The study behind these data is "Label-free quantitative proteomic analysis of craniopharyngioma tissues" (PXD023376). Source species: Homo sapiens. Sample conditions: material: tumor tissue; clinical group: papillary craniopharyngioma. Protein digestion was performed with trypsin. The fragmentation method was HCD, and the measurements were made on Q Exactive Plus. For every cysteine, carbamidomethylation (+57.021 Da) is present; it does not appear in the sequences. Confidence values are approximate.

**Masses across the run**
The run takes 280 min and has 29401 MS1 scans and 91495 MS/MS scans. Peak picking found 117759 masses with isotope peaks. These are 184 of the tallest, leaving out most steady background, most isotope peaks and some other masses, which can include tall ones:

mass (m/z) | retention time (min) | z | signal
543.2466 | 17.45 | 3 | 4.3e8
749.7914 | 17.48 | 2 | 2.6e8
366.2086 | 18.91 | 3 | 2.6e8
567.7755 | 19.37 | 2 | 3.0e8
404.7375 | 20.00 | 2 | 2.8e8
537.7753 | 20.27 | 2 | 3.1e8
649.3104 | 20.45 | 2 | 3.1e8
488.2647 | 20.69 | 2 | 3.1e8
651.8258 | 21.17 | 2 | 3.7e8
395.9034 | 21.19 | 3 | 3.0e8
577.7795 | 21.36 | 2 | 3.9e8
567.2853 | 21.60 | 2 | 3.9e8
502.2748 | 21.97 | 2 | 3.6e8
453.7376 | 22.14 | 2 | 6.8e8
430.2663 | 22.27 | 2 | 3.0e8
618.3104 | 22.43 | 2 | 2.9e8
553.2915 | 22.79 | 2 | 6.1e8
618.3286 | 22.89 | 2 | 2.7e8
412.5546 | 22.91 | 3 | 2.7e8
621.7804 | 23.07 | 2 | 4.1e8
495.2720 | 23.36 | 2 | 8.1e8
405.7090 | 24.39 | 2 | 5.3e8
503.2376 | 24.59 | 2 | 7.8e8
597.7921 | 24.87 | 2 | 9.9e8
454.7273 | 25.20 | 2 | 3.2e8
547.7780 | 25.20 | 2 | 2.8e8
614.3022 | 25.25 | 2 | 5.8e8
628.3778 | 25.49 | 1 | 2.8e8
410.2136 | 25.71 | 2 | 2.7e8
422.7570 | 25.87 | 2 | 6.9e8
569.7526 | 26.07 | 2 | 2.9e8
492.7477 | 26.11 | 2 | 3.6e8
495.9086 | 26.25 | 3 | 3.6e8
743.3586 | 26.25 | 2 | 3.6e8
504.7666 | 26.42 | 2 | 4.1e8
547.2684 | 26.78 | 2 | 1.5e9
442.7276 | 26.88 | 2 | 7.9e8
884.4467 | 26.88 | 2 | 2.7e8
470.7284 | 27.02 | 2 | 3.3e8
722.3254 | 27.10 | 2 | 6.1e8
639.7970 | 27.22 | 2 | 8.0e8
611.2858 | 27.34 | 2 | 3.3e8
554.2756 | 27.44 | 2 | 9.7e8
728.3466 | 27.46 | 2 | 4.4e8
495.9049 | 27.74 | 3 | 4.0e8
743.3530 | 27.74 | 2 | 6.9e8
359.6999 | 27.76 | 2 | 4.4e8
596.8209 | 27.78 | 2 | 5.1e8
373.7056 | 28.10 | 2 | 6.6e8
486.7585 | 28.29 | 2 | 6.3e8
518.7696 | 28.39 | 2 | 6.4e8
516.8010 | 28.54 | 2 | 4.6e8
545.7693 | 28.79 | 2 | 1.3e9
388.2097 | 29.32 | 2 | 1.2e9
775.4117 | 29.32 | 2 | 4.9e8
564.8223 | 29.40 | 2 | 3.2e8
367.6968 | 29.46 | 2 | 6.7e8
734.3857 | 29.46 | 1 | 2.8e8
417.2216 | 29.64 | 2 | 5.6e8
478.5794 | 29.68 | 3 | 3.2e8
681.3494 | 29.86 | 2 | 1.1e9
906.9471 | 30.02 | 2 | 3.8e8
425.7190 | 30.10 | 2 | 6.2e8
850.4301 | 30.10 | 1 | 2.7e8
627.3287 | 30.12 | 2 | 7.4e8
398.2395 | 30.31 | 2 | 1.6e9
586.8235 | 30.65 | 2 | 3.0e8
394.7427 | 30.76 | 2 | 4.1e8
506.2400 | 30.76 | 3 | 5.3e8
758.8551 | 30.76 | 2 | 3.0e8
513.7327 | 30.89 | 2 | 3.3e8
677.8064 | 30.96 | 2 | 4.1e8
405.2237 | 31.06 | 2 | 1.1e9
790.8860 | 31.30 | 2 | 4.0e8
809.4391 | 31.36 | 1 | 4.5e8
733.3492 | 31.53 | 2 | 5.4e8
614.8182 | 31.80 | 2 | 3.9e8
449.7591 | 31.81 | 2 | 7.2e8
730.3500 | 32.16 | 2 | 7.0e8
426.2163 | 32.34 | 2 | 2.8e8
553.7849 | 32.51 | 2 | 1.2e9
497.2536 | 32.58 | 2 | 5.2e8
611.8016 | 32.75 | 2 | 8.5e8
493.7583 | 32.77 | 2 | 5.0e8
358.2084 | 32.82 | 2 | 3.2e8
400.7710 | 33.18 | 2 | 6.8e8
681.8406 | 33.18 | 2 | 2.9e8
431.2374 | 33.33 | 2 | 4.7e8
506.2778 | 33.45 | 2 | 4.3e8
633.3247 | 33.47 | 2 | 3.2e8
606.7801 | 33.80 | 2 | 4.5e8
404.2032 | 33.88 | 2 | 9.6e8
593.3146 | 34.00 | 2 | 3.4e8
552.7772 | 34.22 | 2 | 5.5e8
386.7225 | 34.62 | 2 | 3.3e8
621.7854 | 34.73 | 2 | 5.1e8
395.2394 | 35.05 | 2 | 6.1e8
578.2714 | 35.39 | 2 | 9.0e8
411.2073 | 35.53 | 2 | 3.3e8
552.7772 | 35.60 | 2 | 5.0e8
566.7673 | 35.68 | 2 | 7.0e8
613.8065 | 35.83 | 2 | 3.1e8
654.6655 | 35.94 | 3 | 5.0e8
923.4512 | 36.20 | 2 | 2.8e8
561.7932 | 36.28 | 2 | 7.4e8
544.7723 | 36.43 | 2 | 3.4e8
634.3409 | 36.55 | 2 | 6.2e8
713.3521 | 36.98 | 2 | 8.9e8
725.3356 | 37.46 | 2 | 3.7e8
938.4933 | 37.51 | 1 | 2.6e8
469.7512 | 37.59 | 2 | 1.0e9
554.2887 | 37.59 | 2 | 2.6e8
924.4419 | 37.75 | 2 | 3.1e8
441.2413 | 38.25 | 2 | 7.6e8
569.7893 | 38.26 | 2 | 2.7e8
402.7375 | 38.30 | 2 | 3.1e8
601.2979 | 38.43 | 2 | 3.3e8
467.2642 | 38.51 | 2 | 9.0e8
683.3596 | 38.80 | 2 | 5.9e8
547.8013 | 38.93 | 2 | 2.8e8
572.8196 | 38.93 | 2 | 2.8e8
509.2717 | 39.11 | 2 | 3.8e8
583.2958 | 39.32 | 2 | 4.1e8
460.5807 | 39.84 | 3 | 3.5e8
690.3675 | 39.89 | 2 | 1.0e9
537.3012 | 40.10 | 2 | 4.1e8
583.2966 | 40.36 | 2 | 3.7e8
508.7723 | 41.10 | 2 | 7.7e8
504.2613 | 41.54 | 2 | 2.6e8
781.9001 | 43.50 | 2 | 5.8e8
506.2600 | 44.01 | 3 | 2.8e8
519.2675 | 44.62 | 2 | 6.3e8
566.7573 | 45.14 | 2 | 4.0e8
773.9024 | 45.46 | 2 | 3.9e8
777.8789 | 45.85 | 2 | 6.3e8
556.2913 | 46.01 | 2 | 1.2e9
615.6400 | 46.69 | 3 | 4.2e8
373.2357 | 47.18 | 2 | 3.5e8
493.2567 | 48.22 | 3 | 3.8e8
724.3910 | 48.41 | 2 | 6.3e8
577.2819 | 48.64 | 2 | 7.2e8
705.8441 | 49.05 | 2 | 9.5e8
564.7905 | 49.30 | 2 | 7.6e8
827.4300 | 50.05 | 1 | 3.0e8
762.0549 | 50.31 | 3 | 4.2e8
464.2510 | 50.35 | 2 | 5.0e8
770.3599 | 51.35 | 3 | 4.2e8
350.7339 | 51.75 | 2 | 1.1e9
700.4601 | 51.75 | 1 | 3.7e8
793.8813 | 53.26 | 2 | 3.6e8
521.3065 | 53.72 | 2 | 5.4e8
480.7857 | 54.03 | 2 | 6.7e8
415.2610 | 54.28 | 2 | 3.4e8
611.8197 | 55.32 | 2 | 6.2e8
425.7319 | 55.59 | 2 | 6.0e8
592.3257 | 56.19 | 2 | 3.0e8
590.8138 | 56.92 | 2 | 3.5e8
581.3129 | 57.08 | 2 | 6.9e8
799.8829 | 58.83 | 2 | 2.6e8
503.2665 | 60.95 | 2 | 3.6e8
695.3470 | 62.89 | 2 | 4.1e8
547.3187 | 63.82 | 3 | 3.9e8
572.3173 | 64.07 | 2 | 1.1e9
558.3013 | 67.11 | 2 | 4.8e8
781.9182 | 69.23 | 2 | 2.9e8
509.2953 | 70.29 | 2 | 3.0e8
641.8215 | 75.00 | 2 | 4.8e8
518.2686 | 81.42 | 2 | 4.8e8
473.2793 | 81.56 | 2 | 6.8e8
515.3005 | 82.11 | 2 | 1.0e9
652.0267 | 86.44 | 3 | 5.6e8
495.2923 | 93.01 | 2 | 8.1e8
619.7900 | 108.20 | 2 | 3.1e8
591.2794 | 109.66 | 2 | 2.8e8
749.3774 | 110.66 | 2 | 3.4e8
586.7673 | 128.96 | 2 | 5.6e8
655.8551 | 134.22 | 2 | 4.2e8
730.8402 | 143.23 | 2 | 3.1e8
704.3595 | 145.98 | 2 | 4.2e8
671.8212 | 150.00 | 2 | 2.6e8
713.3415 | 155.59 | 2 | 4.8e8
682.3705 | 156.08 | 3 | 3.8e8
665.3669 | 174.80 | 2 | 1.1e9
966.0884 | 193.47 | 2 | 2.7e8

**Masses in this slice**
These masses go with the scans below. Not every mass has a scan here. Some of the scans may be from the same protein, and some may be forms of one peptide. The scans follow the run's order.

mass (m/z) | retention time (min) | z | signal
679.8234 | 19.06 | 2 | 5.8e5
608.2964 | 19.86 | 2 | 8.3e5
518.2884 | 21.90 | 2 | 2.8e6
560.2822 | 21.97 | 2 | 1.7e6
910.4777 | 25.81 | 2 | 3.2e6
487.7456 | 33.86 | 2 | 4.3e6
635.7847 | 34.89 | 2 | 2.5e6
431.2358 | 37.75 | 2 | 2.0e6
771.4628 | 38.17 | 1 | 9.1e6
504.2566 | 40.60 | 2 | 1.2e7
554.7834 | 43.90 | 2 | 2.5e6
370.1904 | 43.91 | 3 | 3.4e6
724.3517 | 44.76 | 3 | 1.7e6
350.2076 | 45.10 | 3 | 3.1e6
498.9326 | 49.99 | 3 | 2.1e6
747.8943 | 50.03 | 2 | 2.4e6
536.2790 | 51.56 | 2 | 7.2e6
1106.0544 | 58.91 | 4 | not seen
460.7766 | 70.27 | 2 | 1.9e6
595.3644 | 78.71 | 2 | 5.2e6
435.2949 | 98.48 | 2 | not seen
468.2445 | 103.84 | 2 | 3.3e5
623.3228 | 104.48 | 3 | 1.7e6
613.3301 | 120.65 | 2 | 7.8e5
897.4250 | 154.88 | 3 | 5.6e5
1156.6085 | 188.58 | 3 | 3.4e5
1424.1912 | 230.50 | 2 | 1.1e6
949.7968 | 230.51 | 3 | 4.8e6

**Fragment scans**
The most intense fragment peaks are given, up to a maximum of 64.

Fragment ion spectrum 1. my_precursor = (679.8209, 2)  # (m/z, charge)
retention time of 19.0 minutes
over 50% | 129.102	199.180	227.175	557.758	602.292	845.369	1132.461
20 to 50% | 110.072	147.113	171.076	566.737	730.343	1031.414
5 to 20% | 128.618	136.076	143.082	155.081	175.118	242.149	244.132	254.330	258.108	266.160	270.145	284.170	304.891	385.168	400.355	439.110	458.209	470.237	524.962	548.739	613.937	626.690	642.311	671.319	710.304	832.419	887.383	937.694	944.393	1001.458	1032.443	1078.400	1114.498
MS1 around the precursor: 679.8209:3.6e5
Peak assignments:
| m/z | ion |
|---|---|
| 199.180 | a2 |
| 1132.461 | y10 |
| 129.102 | y1-18 |
| 227.175 | b2 |
| 1031.414 | y9 |
| 147.113 | y1 |
| 110.072 | imm(H) |
| 566.737 | y10(2+) |
| 944.393 | y8 |
| 671.319 | precursor-17(2+) |
| 266.160 | y2-18 |
| 470.237 | y4 |
| 710.304 | y6-17 |
| 887.383 | y7 |
| 284.170 | y2 |
Plausible peptides:
1. LLTSGCQEGEHK: firm, 99%
Source protein: 2'-5'-oligoadenylate synthase 3 (OAS3, Q9Y6K5)

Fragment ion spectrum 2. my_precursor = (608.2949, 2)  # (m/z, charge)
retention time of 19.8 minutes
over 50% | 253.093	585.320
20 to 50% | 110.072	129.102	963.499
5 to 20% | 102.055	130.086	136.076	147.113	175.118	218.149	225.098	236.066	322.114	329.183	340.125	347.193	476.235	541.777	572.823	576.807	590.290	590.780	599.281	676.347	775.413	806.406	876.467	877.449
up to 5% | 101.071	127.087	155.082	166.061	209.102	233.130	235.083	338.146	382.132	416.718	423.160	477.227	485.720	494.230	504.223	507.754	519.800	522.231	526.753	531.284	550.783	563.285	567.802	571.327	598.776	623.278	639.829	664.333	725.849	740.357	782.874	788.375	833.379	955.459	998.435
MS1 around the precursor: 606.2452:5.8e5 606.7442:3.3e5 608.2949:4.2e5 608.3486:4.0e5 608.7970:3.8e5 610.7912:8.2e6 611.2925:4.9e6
Peak assignments:
| m/z | ion |
|---|---|
| 253.093 | b2 |
| 110.072 | imm(H) |
| 963.499 | y9 |
| 129.102 | y1-18 |
| 218.149 | y2 |
| 147.113 | y1 |
| 225.098 | a2 |
| 876.467 | y8 |
| 340.125 | b3 |
| 130.086 | y1-17 |
| 676.347 | y6 |
| 236.066 | b2-17 |
| 476.235 | y4 |
| 347.193 | y3 |
| 775.413 | y7 |
| 322.114 | b3-18 |
| 329.183 | y3-18 |
| 541.777 | y10-18(2+) |
| 102.055 | imm(E) |
| 235.083 | b2-18 |
| 740.357 | b7 |
| 550.783 | y10(2+) |
| 423.160 | b4-18 |
| 998.435 | b9 |
| 522.231 | b5-18 |
| 623.278 | b6-18 |
Plausible peptides:
1. N[Deamidated]HSTVTVEEAK: firm, 99%
Source protein: Tripartite motif-containing protein 29 (TRIM29, Q14134)

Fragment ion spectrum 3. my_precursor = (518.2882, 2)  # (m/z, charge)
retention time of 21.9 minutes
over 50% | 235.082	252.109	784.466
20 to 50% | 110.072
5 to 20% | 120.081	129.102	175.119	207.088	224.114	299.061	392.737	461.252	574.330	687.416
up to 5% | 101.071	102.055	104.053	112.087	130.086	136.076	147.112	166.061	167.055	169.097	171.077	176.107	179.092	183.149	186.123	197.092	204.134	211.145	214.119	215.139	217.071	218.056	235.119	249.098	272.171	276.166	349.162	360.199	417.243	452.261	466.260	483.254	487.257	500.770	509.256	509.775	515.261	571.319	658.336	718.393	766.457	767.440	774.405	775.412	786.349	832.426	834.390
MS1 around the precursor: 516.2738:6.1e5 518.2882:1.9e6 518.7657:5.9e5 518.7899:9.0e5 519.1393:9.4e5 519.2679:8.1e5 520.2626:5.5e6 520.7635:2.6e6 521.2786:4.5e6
Peak assignments:
| m/z | ion |
|---|---|
| 784.466 | y7 |
| 252.109 | b2 |
| 235.082 | b2-17 |
| 110.072 | imm(H) |
| 175.119 | y1 |
| 224.114 | a2 |
| 574.330 | y5 |
| 687.416 | y6 |
| 392.737 | y7(2+) |
| 509.775 | precursor-17(2+) |
| 183.149 | int. PL-28 |
| 452.261 | y8-18(2+) |
| 211.145 | int. PL |
| 767.440 | y7-17 |
| 101.071 | imm(Q) |
| 766.457 | y7-18 |
| 215.139 | int. LT |
| 360.199 | y3 |
| 349.162 | b3 |
| 235.119 | int. HP |
| 112.087 | imm(R-17) |
Plausible peptides:
1. NHPLLTGQR: firm, 99%
Source protein: V-type proton ATPase catalytic subunit A (ATP6V1A, P38606)

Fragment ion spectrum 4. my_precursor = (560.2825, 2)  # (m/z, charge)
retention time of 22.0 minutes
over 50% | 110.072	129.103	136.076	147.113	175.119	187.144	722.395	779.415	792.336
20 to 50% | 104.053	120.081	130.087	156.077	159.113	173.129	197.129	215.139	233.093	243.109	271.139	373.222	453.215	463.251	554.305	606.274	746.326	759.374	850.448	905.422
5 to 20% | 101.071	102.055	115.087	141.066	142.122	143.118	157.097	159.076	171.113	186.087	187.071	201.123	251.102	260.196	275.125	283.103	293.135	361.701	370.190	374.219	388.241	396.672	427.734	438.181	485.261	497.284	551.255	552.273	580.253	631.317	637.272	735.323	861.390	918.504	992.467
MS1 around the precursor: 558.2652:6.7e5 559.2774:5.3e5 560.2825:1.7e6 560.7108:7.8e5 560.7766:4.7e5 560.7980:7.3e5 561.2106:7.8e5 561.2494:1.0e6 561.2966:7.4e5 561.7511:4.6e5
Peak assignments:
| m/z | ion |
|---|---|
| 187.144 | a2 |
| 792.336 | y7 |
| 110.072 | imm(H) |
| 215.139 | b2 |
| 905.422 | y8 |
| 197.129 | b2-18 |
| 453.215 | y8(2+) |
| 606.274 | y5 |
| 156.077 | y1 |
| 102.055 | imm(E) |
| 293.135 | y2 |
| 275.125 | y2-18 |
| 101.071 | imm(Q) |
| 396.672 | y7(2+) |
| 735.323 | y6 |
Plausible peptides:
1. LTIGEGQQHH: firm, 99%
Source protein: Fibrinogen gamma chain (FGG, P02679)

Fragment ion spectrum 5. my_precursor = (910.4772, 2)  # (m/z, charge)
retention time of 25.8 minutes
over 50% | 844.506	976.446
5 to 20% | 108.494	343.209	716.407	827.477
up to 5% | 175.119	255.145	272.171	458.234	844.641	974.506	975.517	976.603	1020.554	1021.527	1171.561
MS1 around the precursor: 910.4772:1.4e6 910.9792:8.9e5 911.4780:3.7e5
Peak assignments:
| m/z | ion |
|---|---|
| 844.506 | y7 |
| 976.446 | b8 |
| 716.407 | y12(2+) |
| 827.477 | y7-17 |
| 175.119 | y1 |
Plausible peptides:
1. VCEETFIPGQSLKRR: tentative, 60%
2. RVVM[Oxidation]LTMEERVTSPR: speculative, 5%
Source protein: Paternally-expressed gene 3 protein (PEG3, Q9GZU2), if the peptide is right

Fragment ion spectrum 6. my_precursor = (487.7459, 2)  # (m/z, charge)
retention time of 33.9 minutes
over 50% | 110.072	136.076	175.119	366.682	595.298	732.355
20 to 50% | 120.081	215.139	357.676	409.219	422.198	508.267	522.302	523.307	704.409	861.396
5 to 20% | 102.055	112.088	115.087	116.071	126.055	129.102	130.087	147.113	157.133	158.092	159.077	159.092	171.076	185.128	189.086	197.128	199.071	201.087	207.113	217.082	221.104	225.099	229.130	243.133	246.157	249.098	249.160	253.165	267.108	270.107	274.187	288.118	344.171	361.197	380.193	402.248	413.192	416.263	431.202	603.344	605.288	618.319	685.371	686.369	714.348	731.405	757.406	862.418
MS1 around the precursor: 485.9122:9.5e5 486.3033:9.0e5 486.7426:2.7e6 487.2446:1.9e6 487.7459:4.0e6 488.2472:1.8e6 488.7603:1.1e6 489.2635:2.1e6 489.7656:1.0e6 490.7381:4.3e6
Peak assignments:
| m/z | ion |
|---|---|
| 110.072 | imm(H) |
| 595.298 | y4 |
| 366.682 | y5(2+) |
| 732.355 | y5 |
| 175.119 | y1 |
| 215.139 | a2 |
| 357.676 | y5-18(2+) |
| 422.198 | y6-18(2+) |
| 508.267 | y3 |
| 120.081 | imm(F) |
| 861.396 | y6 |
| 102.055 | imm(E) |
| 249.098 | int. EH-18 |
| 380.193 | b3 |
| 243.133 | b2 |
| 225.099 | int. HS |
| 431.202 | y6(2+) |
| 267.108 | int. EH |
| 158.092 | y1-17 |
| 361.197 | y2 |
| 159.092 | imm(W) |
| 344.171 | y2-17 |
| 714.348 | y5-18 |
| 112.088 | imm(R-17) |
Plausible peptides:
1. IEHSFWR: firm, 99%
Source protein: DNA damage-binding protein 1 (DDB1, Q16531)

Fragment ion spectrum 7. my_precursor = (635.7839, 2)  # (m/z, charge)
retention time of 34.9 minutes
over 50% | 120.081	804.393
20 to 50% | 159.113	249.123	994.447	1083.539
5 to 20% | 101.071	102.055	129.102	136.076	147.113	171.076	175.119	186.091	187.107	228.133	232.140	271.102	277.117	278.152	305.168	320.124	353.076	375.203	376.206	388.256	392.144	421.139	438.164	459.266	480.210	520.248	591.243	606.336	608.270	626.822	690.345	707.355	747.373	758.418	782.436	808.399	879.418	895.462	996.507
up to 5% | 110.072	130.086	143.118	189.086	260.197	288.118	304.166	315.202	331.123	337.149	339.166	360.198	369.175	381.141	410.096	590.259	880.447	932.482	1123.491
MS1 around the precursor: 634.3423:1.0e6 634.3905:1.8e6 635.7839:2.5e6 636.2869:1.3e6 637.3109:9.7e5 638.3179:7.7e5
Peak assignments:
| m/z | ion |
|---|---|
| 120.081 | imm(F) |
| 249.123 | a2 |
| 994.447 | y9 |
| 277.117 | b2 |
| 392.144 | b3 |
| 129.102 | y1-18 |
| 147.113 | y1 |
| 480.210 | y4 |
| 278.152 | y2 |
| 608.270 | y5 |
| 879.418 | y8 |
| 101.071 | imm(Q) |
| 591.243 | y5-17 |
| 102.055 | imm(E) |
| 130.086 | y1-17 |
| 590.259 | y5-18 |
| 288.118 | int. DAT |
| 1123.491 | y10 |
| 331.123 | int. QSD |
Plausible peptides:
1. FEDATVQSDMK: firm, 99%
Source protein: Heat shock-related 70 kDa protein 2 (HSPA2, P54652)

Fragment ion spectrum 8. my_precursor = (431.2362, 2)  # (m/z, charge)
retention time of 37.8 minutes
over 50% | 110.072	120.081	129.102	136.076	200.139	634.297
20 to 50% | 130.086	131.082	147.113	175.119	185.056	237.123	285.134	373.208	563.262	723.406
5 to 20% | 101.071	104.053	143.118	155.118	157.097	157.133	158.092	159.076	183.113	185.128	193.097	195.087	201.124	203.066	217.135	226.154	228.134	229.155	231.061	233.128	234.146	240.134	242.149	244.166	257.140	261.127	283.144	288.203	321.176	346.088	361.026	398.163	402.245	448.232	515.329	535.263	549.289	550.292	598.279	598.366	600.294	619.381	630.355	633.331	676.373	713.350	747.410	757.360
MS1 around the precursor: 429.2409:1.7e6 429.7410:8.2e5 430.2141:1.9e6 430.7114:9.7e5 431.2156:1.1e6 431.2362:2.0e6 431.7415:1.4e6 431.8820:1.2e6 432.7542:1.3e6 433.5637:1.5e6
Peak assignments:
| m/z | ion |
|---|---|
| 110.072 | imm(H) |
| 120.081 | imm(F) |
| 129.102 | y1-18 |
| 147.113 | y1 |
| 130.086 | y1-17 |
| 285.134 | b2 |
| 257.140 | a2 |
| 229.155 | y2-17 |
| 398.163 | b3-18 |
| 598.279 | b5-18 |
| 104.053 | imm(M) |
Plausible peptides:
1. HFMLSVK: fair, 65%
Source protein: Recombining binding protein suppressor of hairless (RBPJ, Q06330), if the peptide is right

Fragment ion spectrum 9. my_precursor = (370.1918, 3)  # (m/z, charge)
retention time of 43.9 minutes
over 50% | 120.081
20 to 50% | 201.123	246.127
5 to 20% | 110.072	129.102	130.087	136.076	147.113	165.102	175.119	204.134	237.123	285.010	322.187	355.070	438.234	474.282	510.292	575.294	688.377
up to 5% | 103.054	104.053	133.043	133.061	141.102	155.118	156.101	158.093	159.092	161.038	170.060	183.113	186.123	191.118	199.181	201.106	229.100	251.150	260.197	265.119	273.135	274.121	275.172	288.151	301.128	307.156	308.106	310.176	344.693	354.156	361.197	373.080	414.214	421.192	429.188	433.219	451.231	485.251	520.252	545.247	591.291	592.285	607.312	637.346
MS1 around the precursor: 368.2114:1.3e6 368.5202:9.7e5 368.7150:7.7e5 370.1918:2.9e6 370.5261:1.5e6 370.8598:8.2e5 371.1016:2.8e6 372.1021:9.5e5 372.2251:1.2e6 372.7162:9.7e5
Peak assignments:
| m/z | ion |
|---|---|
| 120.081 | imm(F) |
| 246.127 | int. CI-28 |
| 136.076 | imm(Y) |
| 110.072 | imm(H) |
| 129.102 | y1-18 |
| 438.234 | y4 |
| 147.113 | y1 |
| 575.294 | y5 |
| 204.134 | y2 |
| 130.087 | y1-17 |
| 688.377 | y6 |
| 275.172 | y3 |
| 274.121 | int. CI |
| 301.128 | int. HY |
| 251.150 | int. IH |
| 288.151 | y5(2+) |
| 414.214 | int. IHY |
| 344.693 | y6(2+) |
| 308.106 | b2 |
| 133.043 | imm(C(cam)) |
| 273.135 | int. HY-28 |
| 485.251 | int. IHYA |
| 421.192 | b3 |
| 429.188 | int. HYAG |
| 186.123 | y2-18 |
Plausible peptides:
1. FCIIHYAGK: firm, 99%
Source protein: Myosin-9 (MYH9, P35579) (or a close relative)

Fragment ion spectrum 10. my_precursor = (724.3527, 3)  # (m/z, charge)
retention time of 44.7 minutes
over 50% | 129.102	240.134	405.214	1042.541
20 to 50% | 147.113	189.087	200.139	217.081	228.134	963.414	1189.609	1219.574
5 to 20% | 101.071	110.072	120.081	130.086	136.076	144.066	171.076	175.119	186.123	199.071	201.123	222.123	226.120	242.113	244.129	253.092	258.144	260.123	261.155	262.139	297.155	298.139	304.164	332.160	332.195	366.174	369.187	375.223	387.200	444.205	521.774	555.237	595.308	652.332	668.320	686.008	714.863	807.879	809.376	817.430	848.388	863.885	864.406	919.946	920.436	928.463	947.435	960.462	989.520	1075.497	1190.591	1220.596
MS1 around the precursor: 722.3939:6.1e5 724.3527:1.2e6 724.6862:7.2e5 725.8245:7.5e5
Peak assignments:
| m/z | ion |
|---|---|
| 129.102 | y1-18 |
| 147.113 | y1 |
| 217.081 | b2 |
| 963.414 | y8 |
| 189.087 | a2 |
| 807.879 | y14(2+) |
| 298.139 | b3-18 |
| 848.388 | y7 |
| 947.435 | b17-17(2+) |
| 261.155 | y2 |
| 130.086 | y1-17 |
| 864.406 | y15(2+) |
| 110.072 | imm(H) |
| 928.463 | y16(2+) |
| 332.195 | y3 |
| 244.129 | y2-17 |
| 686.008 | y18(3+) |
| 199.071 | b2-18 |
| 101.071 | imm(Q) |
| 366.174 | int. IHD |
| 444.205 | b4 |
| 863.885 | b15(2+) |
| 809.376 | b7 |
| 919.946 | y16-17(2+) |
| 920.436 | b16(2+) |
Plausible peptides:
1. DTVQIHDITGKDCQDIANK: firm, 99%
Source protein: Fibrinogen gamma chain (FGG, P02679)

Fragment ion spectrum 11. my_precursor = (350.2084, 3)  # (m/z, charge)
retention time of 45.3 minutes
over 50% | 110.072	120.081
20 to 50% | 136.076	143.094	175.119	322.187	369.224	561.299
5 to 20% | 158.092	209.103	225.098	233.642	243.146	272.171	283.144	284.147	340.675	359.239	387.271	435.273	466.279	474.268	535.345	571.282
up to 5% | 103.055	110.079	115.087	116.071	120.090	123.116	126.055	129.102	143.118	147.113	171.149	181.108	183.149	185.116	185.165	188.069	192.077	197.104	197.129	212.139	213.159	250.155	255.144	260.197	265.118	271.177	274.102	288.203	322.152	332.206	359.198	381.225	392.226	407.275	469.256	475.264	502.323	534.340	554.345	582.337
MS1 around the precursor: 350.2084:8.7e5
Peak assignments:
| m/z | ion |
|---|---|
| 110.072 | imm(H) |
| 120.081 | imm(F) |
| 175.119 | y1 |
| 369.224 | y3 |
| 322.187 | b3 |
| 466.279 | y4 |
| 209.103 | b2 |
| 272.171 | y2 |
| 435.273 | b4 |
| 158.092 | y1-17 |
| 233.642 | y4(2+) |
| 582.337 | b5 |
| 185.116 | y3(2+) |
| 255.144 | y2-17 |
| 407.275 | a4 |
| 554.345 | a5 |
| 181.108 | a2 |
Plausible peptides:
1. AHLLFPPPR as its M+1 isotope: firm, 99%
Source protein: Protein FAM83H (FAM83H, Q6ZRV2)

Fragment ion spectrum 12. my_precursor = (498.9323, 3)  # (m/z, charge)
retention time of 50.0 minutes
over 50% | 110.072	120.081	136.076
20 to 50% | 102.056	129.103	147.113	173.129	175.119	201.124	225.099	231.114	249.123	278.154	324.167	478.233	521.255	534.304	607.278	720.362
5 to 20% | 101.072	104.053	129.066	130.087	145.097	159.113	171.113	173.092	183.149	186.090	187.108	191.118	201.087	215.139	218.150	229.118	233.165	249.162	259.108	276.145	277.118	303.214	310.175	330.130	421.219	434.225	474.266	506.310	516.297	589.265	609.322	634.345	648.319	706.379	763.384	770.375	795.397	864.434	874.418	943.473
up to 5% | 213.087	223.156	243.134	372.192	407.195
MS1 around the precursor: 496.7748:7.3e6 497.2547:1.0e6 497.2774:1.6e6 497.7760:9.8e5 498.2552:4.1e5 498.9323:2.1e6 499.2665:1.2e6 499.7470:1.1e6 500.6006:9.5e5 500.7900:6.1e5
Peak assignments:
| m/z | ion |
|---|---|
| 110.072 | imm(H) |
| 324.167 | b3 |
| 534.304 | b5 |
| 201.124 | y2-17 |
| 147.113 | y1 |
| 129.103 | y1-18 |
| 102.056 | imm(E) |
| 521.255 | y5 |
| 225.099 | b2 |
| 218.150 | y2 |
| 130.087 | y1-17 |
| 864.434 | y8 |
| 634.345 | y6 |
| 763.384 | y7 |
| 421.219 | b4 |
| 943.473 | y9-18 |
| 434.225 | y4 |
| 516.297 | b5-18 |
| 506.310 | a5 |
Plausible peptides:
1. HSVPLPTELSSEAK: firm, 99%
Source protein: MICOS complex subunit MIC27 (APOOL, Q6UXV4)
Probable co-eluting peptide: EFIEAEMK [z=2] - b2 277.118, y2 278.154, y3 407.195, y4 478.233, y5 607.278, y6 720.362

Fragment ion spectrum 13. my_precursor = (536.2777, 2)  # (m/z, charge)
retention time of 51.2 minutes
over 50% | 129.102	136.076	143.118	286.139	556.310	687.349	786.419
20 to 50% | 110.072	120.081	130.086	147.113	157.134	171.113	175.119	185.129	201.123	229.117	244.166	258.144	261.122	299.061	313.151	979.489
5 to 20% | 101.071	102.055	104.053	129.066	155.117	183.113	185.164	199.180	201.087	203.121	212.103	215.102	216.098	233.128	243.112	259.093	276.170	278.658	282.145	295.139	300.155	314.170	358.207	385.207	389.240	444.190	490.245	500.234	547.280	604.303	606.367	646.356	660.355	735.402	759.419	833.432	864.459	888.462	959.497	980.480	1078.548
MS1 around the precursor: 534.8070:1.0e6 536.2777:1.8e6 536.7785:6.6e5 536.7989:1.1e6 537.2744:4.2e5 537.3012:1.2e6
Peak assignments:
| m/z | ion |
|---|---|
| 556.310 | y5 |
| 129.102 | y1-18 |
| 286.139 | b3 |
| 786.419 | y7 |
| 687.349 | y6 |
| 258.144 | a3 |
| 147.113 | y1 |
| 244.166 | y2 |
| 313.151 | int. PTN |
| 130.086 | y1-17 |
| 358.207 | y3 |
| 295.139 | int. PTN-18 |
| 385.207 | b4 |
| 104.053 | imm(M) |
| 444.190 | int. MPTN |
| 278.658 | y5(2+) |
Plausible peptides:
1. DGIVMPTNPK: firm, 99%
Source protein: Junctional adhesion molecule A (F11R, Q9Y624)
Probable co-eluting peptide: LAEVEAALEK [z=2] - b2 185.129, b3 314.170, y3 389.240, y6 660.355, y7 759.419, y8 888.462

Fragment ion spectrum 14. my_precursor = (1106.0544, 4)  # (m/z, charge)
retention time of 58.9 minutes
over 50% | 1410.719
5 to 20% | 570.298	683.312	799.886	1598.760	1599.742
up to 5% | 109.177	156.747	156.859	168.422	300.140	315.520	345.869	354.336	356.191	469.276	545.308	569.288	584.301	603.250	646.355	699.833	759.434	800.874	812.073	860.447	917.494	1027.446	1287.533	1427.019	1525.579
Peak assignments:
| m/z | ion |
|---|---|
| 1410.719 | y25(2+) |
| 1599.742 | b13 |
| 646.355 | y6 |
| 759.434 | y7 |
Plausible peptides:
1. LMYFCTDQLGLEQDFEQKQMPDGKLLVDGFLLGIDVSR as its M+2 isotope: tentative, 55%
Source protein: Rho GTPase-activating protein 35 (ARHGAP35, Q9NRY4), if the peptide is right

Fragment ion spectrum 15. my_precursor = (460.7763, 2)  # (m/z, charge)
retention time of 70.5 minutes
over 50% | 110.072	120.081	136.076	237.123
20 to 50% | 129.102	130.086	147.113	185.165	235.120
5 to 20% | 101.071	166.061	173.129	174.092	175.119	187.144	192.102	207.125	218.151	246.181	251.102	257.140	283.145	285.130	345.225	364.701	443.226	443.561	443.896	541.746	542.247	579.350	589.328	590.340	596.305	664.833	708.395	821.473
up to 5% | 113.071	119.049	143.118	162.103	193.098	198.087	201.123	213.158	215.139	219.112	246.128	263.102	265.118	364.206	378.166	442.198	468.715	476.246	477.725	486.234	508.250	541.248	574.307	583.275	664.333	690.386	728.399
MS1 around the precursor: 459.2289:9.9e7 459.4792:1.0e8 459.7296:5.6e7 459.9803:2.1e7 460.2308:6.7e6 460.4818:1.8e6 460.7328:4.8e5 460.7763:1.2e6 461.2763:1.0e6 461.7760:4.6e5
Peak assignments:
| m/z | ion |
|---|---|
| 120.081 | imm(F) |
| 147.113 | y1 |
| 129.102 | y1-18 |
| 130.086 | y1-17 |
| 185.165 | a2 |
| 708.395 | y6 |
| 821.473 | y7 |
| 218.151 | y2 |
| 579.350 | y5 |
| 201.123 | y2-17 |
| 213.158 | b2 |
| 690.386 | y6-18 |
| 378.166 | int. ETF |
Plausible peptides:
1. VLETFLAK: firm, 99%
Source protein: E3 ubiquitin/ISG15 ligase TRIM25 (TRIM25, Q14258)

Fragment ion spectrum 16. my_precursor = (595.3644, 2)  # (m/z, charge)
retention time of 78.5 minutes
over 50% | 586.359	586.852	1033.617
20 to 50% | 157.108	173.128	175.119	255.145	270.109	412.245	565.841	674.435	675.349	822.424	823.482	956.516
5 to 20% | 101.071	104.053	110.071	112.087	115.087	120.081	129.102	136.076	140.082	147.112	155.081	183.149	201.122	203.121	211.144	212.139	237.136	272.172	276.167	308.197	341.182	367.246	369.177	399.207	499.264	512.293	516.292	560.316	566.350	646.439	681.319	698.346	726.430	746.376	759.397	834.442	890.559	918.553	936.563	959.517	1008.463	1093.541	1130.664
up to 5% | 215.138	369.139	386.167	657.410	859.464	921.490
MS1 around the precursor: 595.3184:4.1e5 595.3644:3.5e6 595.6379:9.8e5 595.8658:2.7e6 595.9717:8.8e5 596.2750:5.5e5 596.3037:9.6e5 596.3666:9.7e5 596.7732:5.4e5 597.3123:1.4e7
Peak assignments:
| m/z | ion |
|---|---|
| 586.852 | precursor-17(2+) |
| 586.359 | precursor-18(2+) |
| 1033.617 | y9 |
| 157.108 | y1-18 |
| 255.145 | y2-17 |
| 175.119 | y1 |
| 823.482 | y7 |
| 412.245 | y7(2+) |
| 674.435 | b6 |
| 918.553 | b8 |
| 120.081 | imm(F) |
| 183.149 | int. PL-28 |
| 112.087 | imm(R-17) |
| 890.559 | a8 |
| 272.172 | y2 |
| 211.144 | int. PL |
| 367.246 | b3 |
| 499.264 | y4-17 |
| 646.439 | a6 |
| 308.197 | int. PLP |
| 516.292 | y4 |
| 237.136 | b2-17 |
| 936.563 | y8 |
| 726.430 | y6 |
| 657.410 | b6-17 |
Plausible peptides:
1. RPLPPIPFPR: firm, 99%
Source protein: Follicular dendritic cell secreted peptide (FDCSP, Q8NFU4)

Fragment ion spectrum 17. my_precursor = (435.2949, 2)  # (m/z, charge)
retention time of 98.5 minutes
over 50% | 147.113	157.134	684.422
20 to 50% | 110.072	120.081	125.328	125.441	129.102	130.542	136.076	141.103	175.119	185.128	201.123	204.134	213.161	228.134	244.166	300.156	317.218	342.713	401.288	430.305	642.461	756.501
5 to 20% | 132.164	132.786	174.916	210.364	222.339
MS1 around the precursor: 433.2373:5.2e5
Peak assignments:
| m/z | ion |
|---|---|
| 147.113 | y1 |
| 129.102 | y1-18 |
| 228.134 | b2 |
| 756.501 | y7 |
| 317.218 | y3 |
| 204.134 | y2 |
| 642.461 | y6 |
| 430.305 | y4 |
Plausible peptides:
1. INLVILGK: firm, 99%
Source protein: Rho GTPase-activating protein 35 (ARHGAP35, Q9NRY4)

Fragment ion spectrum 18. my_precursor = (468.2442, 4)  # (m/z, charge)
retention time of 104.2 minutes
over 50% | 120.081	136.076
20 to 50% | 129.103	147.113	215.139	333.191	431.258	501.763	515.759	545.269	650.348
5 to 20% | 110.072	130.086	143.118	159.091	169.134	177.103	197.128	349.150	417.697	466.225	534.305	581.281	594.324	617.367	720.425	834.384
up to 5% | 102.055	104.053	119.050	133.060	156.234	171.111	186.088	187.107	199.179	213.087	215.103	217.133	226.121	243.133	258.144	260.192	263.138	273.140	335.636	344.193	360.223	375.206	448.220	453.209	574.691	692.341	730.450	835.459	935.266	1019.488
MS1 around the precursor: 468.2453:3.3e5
Peak assignments:
| m/z | ion |
|---|---|
| 120.081 | imm(F) |
| 136.076 | imm(Y) |
| 515.759 | b9(2+) |
| 147.113 | y1 |
| 129.103 | y1-18 |
| 431.258 | y4 |
| 594.324 | y5 |
| 110.072 | imm(H) |
| 197.128 | int. PV |
| 130.086 | y1-17 |
| 834.384 | b7 |
| 417.697 | b7(2+) |
| 169.134 | int. PV-28 |
| 581.281 | b10(2+) |
| 466.225 | b8(2+) |
| 349.150 | int. YAN |
| 360.223 | y3 |
| 453.209 | b4 |
| 448.220 | int. YANV |
| 104.053 | imm(M) |
| 186.088 | int. AN |
Plausible peptides:
1. DSLHFPHPVMIYANVK as its M+2 isotope: firm, 99%
Source protein: Calcium-activated chloride channel regulator 2 (CLCA2, Q9UQC9)

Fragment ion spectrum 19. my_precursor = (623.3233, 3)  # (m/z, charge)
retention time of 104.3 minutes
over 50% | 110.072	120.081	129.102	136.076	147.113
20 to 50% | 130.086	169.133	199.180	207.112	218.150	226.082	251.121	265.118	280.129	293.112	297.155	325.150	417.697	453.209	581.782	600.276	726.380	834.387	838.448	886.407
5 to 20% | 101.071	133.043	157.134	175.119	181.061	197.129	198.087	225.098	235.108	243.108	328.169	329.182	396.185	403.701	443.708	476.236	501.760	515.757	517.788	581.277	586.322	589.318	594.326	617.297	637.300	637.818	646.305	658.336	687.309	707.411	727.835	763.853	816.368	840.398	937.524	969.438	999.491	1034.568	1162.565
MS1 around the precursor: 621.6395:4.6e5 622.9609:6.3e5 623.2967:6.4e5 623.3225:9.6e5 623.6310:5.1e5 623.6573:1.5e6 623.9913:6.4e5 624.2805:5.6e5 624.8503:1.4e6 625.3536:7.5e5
Peak assignments:
| m/z | ion |
|---|---|
| 136.076 | imm(Y) |
| 110.072 | imm(H) |
| 120.081 | imm(F) |
| 147.113 | y1 |
| 129.102 | y1-18 |
| 838.448 | y7 |
| 169.133 | int. PV-28 |
| 130.086 | y1-17 |
| 207.112 | int. YA-28 |
| 834.387 | b7 |
| 600.276 | b5 |
| 453.209 | b4 |
| 417.697 | b7(2+) |
| 594.326 | y5 |
| 1034.568 | y9 |
| 197.129 | int. PV |
| 235.108 | int. YA |
| 517.788 | y9(2+) |
| 707.411 | y6 |
| 581.277 | b10(2+) |
| 637.818 | b11(2+) |
| 515.757 | b9(2+) |
| 328.169 | int. PVM |
| 586.322 | y10(2+) |
| 937.524 | y8 |
| 816.368 | b7-18 |
Plausible peptides:
1. DSLHFPHPVMIYANVK: firm, 99%
Source protein: Calcium-activated chloride channel regulator 2 (CLCA2, Q9UQC9)

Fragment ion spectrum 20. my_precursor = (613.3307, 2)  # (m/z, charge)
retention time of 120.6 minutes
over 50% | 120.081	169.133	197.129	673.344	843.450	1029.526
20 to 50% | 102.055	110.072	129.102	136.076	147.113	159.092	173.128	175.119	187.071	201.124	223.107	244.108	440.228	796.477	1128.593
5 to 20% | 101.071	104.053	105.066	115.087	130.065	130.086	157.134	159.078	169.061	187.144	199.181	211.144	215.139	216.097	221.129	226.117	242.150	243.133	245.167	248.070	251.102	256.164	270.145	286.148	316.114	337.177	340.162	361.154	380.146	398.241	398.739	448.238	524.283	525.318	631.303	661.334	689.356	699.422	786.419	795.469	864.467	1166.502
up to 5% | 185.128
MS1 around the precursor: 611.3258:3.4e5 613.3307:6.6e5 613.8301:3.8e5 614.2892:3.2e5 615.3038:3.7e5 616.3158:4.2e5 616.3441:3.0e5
Peak assignments:
| m/z | ion |
|---|---|
| 169.133 | a2 |
| 1029.526 | y8 |
| 673.344 | y5 |
| 197.129 | b2 |
| 843.450 | y7 |
| 159.092 | imm(W) |
| 175.119 | y1 |
| 440.228 | b4 |
| 1128.593 | y9 |
| 244.108 | int. WG |
| 101.071 | imm(Q) |
| 242.150 | int. QL |
| 226.117 | int. PQ |
| 786.419 | y6 |
| 337.177 | y5(2+) |
| 448.238 | y3 |
| 211.144 | int. LP |
Plausible peptides:
1. PVWGLPQLCR: firm, 99%
Source protein: Matrix metalloproteinase-28 (MMP28, Q9H239)

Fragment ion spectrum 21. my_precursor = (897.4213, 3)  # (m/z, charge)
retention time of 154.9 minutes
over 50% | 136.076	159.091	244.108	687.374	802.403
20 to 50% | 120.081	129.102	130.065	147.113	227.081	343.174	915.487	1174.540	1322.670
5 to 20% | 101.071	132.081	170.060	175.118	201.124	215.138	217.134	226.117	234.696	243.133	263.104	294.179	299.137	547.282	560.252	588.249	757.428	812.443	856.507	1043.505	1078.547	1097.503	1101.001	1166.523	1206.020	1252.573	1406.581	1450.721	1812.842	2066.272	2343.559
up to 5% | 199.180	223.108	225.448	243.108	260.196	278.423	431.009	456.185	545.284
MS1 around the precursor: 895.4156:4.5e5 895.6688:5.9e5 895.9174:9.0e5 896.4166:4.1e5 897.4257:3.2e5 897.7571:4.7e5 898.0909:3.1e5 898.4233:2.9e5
Peak assignments:
| m/z | ion |
|---|---|
| 244.108 | b2 |
| 159.091 | imm(W) |
| 136.076 | imm(Y) |
| 687.374 | y6 |
| 802.403 | y7 |
| 1322.670 | y11 |
| 129.102 | y1-18 |
| 120.081 | imm(F) |
| 343.174 | b3 |
| 147.113 | y1 |
| 915.487 | y8 |
| 1174.540 | y19(2+) |
| 1078.547 | y9 |
| 1101.001 | y18(2+) |
| 1043.505 | y17(2+) |
| 263.104 | int. FD |
| 1252.573 | y21(2+) |
| 101.071 | imm(Q) |
| 260.196 | y2 |
| 243.108 | int. QN |
Plausible peptides:
1. WGVFDEYNNDKPFYIN[Deamidated]GQNQIK: firm, 99%
Source protein: Calcium-activated chloride channel regulator 2 (CLCA2, Q9UQC9)

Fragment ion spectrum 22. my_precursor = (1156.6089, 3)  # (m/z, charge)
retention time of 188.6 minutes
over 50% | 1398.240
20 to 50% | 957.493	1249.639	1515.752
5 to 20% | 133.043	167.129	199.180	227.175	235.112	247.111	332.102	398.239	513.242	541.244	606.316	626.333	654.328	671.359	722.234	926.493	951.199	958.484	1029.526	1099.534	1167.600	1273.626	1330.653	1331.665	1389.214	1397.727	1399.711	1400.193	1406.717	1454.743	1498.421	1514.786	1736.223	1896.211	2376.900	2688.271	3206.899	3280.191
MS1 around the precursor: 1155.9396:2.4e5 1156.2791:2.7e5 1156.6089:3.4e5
Peak assignments:
| m/z | ion |
|---|---|
| 1398.240 | y28(2+) M+1 |
| 957.493 | y8 |
| 332.102 | int. GNC |
| 1397.727 | y28(2+) |
| 1389.214 | y28-17(2+) |
| 1331.665 | y13 M+1 |
| 654.328 | b6-17 |
| 199.180 | a2 |
| 398.239 | b4 |
| 1330.653 | y13 |
| 1514.786 | y15 |
| 926.493 | y18(2+) |
| 1273.626 | y12 |
| 1399.711 | b14 |
| 541.244 | b5-17 |
| 671.359 | b6 |
| 133.043 | imm(C(cam)) |
| 227.175 | b2 |
Plausible peptides:
1. LLGNCLPTVLSSGSTIHSIALGSSAAPNLEELSR as its M+3 isotope: good, 90%
Source protein: Calcium-activated chloride channel regulator 2 (CLCA2, Q9UQC9)

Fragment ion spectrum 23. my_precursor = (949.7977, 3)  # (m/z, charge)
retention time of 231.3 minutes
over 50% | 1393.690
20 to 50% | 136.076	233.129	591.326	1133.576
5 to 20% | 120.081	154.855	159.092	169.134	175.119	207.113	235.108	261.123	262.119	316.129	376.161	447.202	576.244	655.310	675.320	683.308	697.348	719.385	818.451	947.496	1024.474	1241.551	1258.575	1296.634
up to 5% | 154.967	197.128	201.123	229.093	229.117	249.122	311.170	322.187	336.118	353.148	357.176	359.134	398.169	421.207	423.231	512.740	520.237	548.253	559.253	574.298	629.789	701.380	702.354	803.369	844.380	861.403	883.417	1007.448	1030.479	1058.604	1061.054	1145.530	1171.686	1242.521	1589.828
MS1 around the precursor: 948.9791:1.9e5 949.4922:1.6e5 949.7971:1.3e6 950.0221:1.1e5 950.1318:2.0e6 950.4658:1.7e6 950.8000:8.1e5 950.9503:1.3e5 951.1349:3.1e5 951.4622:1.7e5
Peak assignments:
| m/z | ion |
|---|---|
| 1393.690 | y11 |
| 591.326 | y5 |
| 136.076 | imm(Y) |
| 233.129 | int. PY-28 |
| 1133.576 | y9 |
| 207.113 | a2 |
| 818.451 | y7 |
| 719.385 | y6 |
| 947.496 | y8 |
| 261.123 | int. PY |
| 576.244 | int. PYWE |
| 169.134 | int. PV-28 |
| 235.108 | b2 |
| 159.092 | imm(W) |
| 697.348 | y11(2+) |
| 447.202 | int. PYW |
| 120.081 | imm(F) |
| 1296.634 | y10 |
| 316.129 | int. WE |
| 262.119 | int. FN |
| 376.161 | int. FNN |
| 175.119 | y1 |
| 803.369 | int. PYWEVQ |
| 702.354 | y6-17 |
| 229.093 | int. NN |
| 398.169 | b3 |
| 574.298 | y5-17 |
| 423.231 | y3 |
| 322.187 | y2 |
| 201.123 | int. IS |
| 357.176 | int. EVQ |
| 197.128 | int. PV |
| 701.380 | y6-18 |
| 249.122 | int. TF |
| 311.170 | int. NPV |
| 229.117 | int. EV |
Plausible peptides:
1. AYYNGISLFNNPVPYWEVQPATFR as its M+1 isotope: good, 90%
Source protein: Biglycan (BGN, P21810)

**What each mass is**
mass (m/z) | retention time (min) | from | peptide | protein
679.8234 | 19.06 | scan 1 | LLTSGCQEGEHK | OAS3
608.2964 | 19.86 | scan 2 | N[Deamidated]HSTVTVEEAK | TRIM29
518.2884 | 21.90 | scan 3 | NHPLLTGQR | ATP6V1A
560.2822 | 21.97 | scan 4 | LTIGEGQQHH | FGG
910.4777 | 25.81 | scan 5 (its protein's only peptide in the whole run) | VCEETFIPGQSLKRR (uncertain) | PEG3, if the peptide is right (rests on one peptide)
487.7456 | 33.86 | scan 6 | IEHSFWR | DDB1
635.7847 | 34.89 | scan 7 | FEDATVQSDMK | HSPA2
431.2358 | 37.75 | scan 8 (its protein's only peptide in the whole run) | HFMLSVK (uncertain) | RBPJ, if the peptide is right (rests on one peptide)
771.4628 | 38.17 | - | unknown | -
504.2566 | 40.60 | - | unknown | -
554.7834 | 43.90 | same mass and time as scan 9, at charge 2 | FCIIHYAGK | MYH9 (or a close relative)
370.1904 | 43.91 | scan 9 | FCIIHYAGK | MYH9 (or a close relative)
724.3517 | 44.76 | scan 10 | DTVQIHDITGKDCQDIANK | FGG
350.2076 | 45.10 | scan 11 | AHLLFPPPR as its M+1 isotope | FAM83H
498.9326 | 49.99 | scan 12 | HSVPLPTELSSEAK | APOOL
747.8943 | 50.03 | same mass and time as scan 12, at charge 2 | HSVPLPTELSSEAK | APOOL
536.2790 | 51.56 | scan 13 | DGIVMPTNPK | F11R
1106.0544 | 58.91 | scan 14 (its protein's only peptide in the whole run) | LMYFCTDQLGLEQDFEQKQMPDGKLLVDGFLLGIDVSR as its M+2 isotope (uncertain) | ARHGAP35, if the peptide is right (rests on one peptide)
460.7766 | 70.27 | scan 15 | VLETFLAK | TRIM25
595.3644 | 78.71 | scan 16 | RPLPPIPFPR | FDCSP
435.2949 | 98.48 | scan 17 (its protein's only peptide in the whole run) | INLVILGK | ARHGAP35 (rests on one peptide)
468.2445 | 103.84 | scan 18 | DSLHFPHPVMIYANVK as its M+2 isotope | CLCA2
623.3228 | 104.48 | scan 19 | DSLHFPHPVMIYANVK | CLCA2
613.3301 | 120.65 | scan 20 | PVWGLPQLCR | MMP28
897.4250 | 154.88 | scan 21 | WGVFDEYNNDKPFYIN[Deamidated]GQNQIK | CLCA2
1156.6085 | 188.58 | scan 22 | LLGNCLPTVLSSGSTIHSIALGSSAAPNLEELSR as its M+3 isotope | CLCA2
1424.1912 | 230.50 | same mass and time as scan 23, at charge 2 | AYYNGISLFNNPVPYWEVQPATFR as its M+1 isotope | BGN
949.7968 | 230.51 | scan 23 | AYYNGISLFNNPVPYWEVQPATFR as its M+1 isotope | BGN

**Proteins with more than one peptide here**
- Scans 4 and 10: 2 peptides of Fibrinogen gamma chain (FGG, P02679). These scans cover residues 167-185 and 418-427 of its 453 residues.
- Scans 18, 19, 21 and 22: 3 peptides of Calcium-activated chloride channel regulator 2 (CLCA2, Q9UQC9). These scans cover residues 171-192, 425-458 and 614-629 of its 943 residues.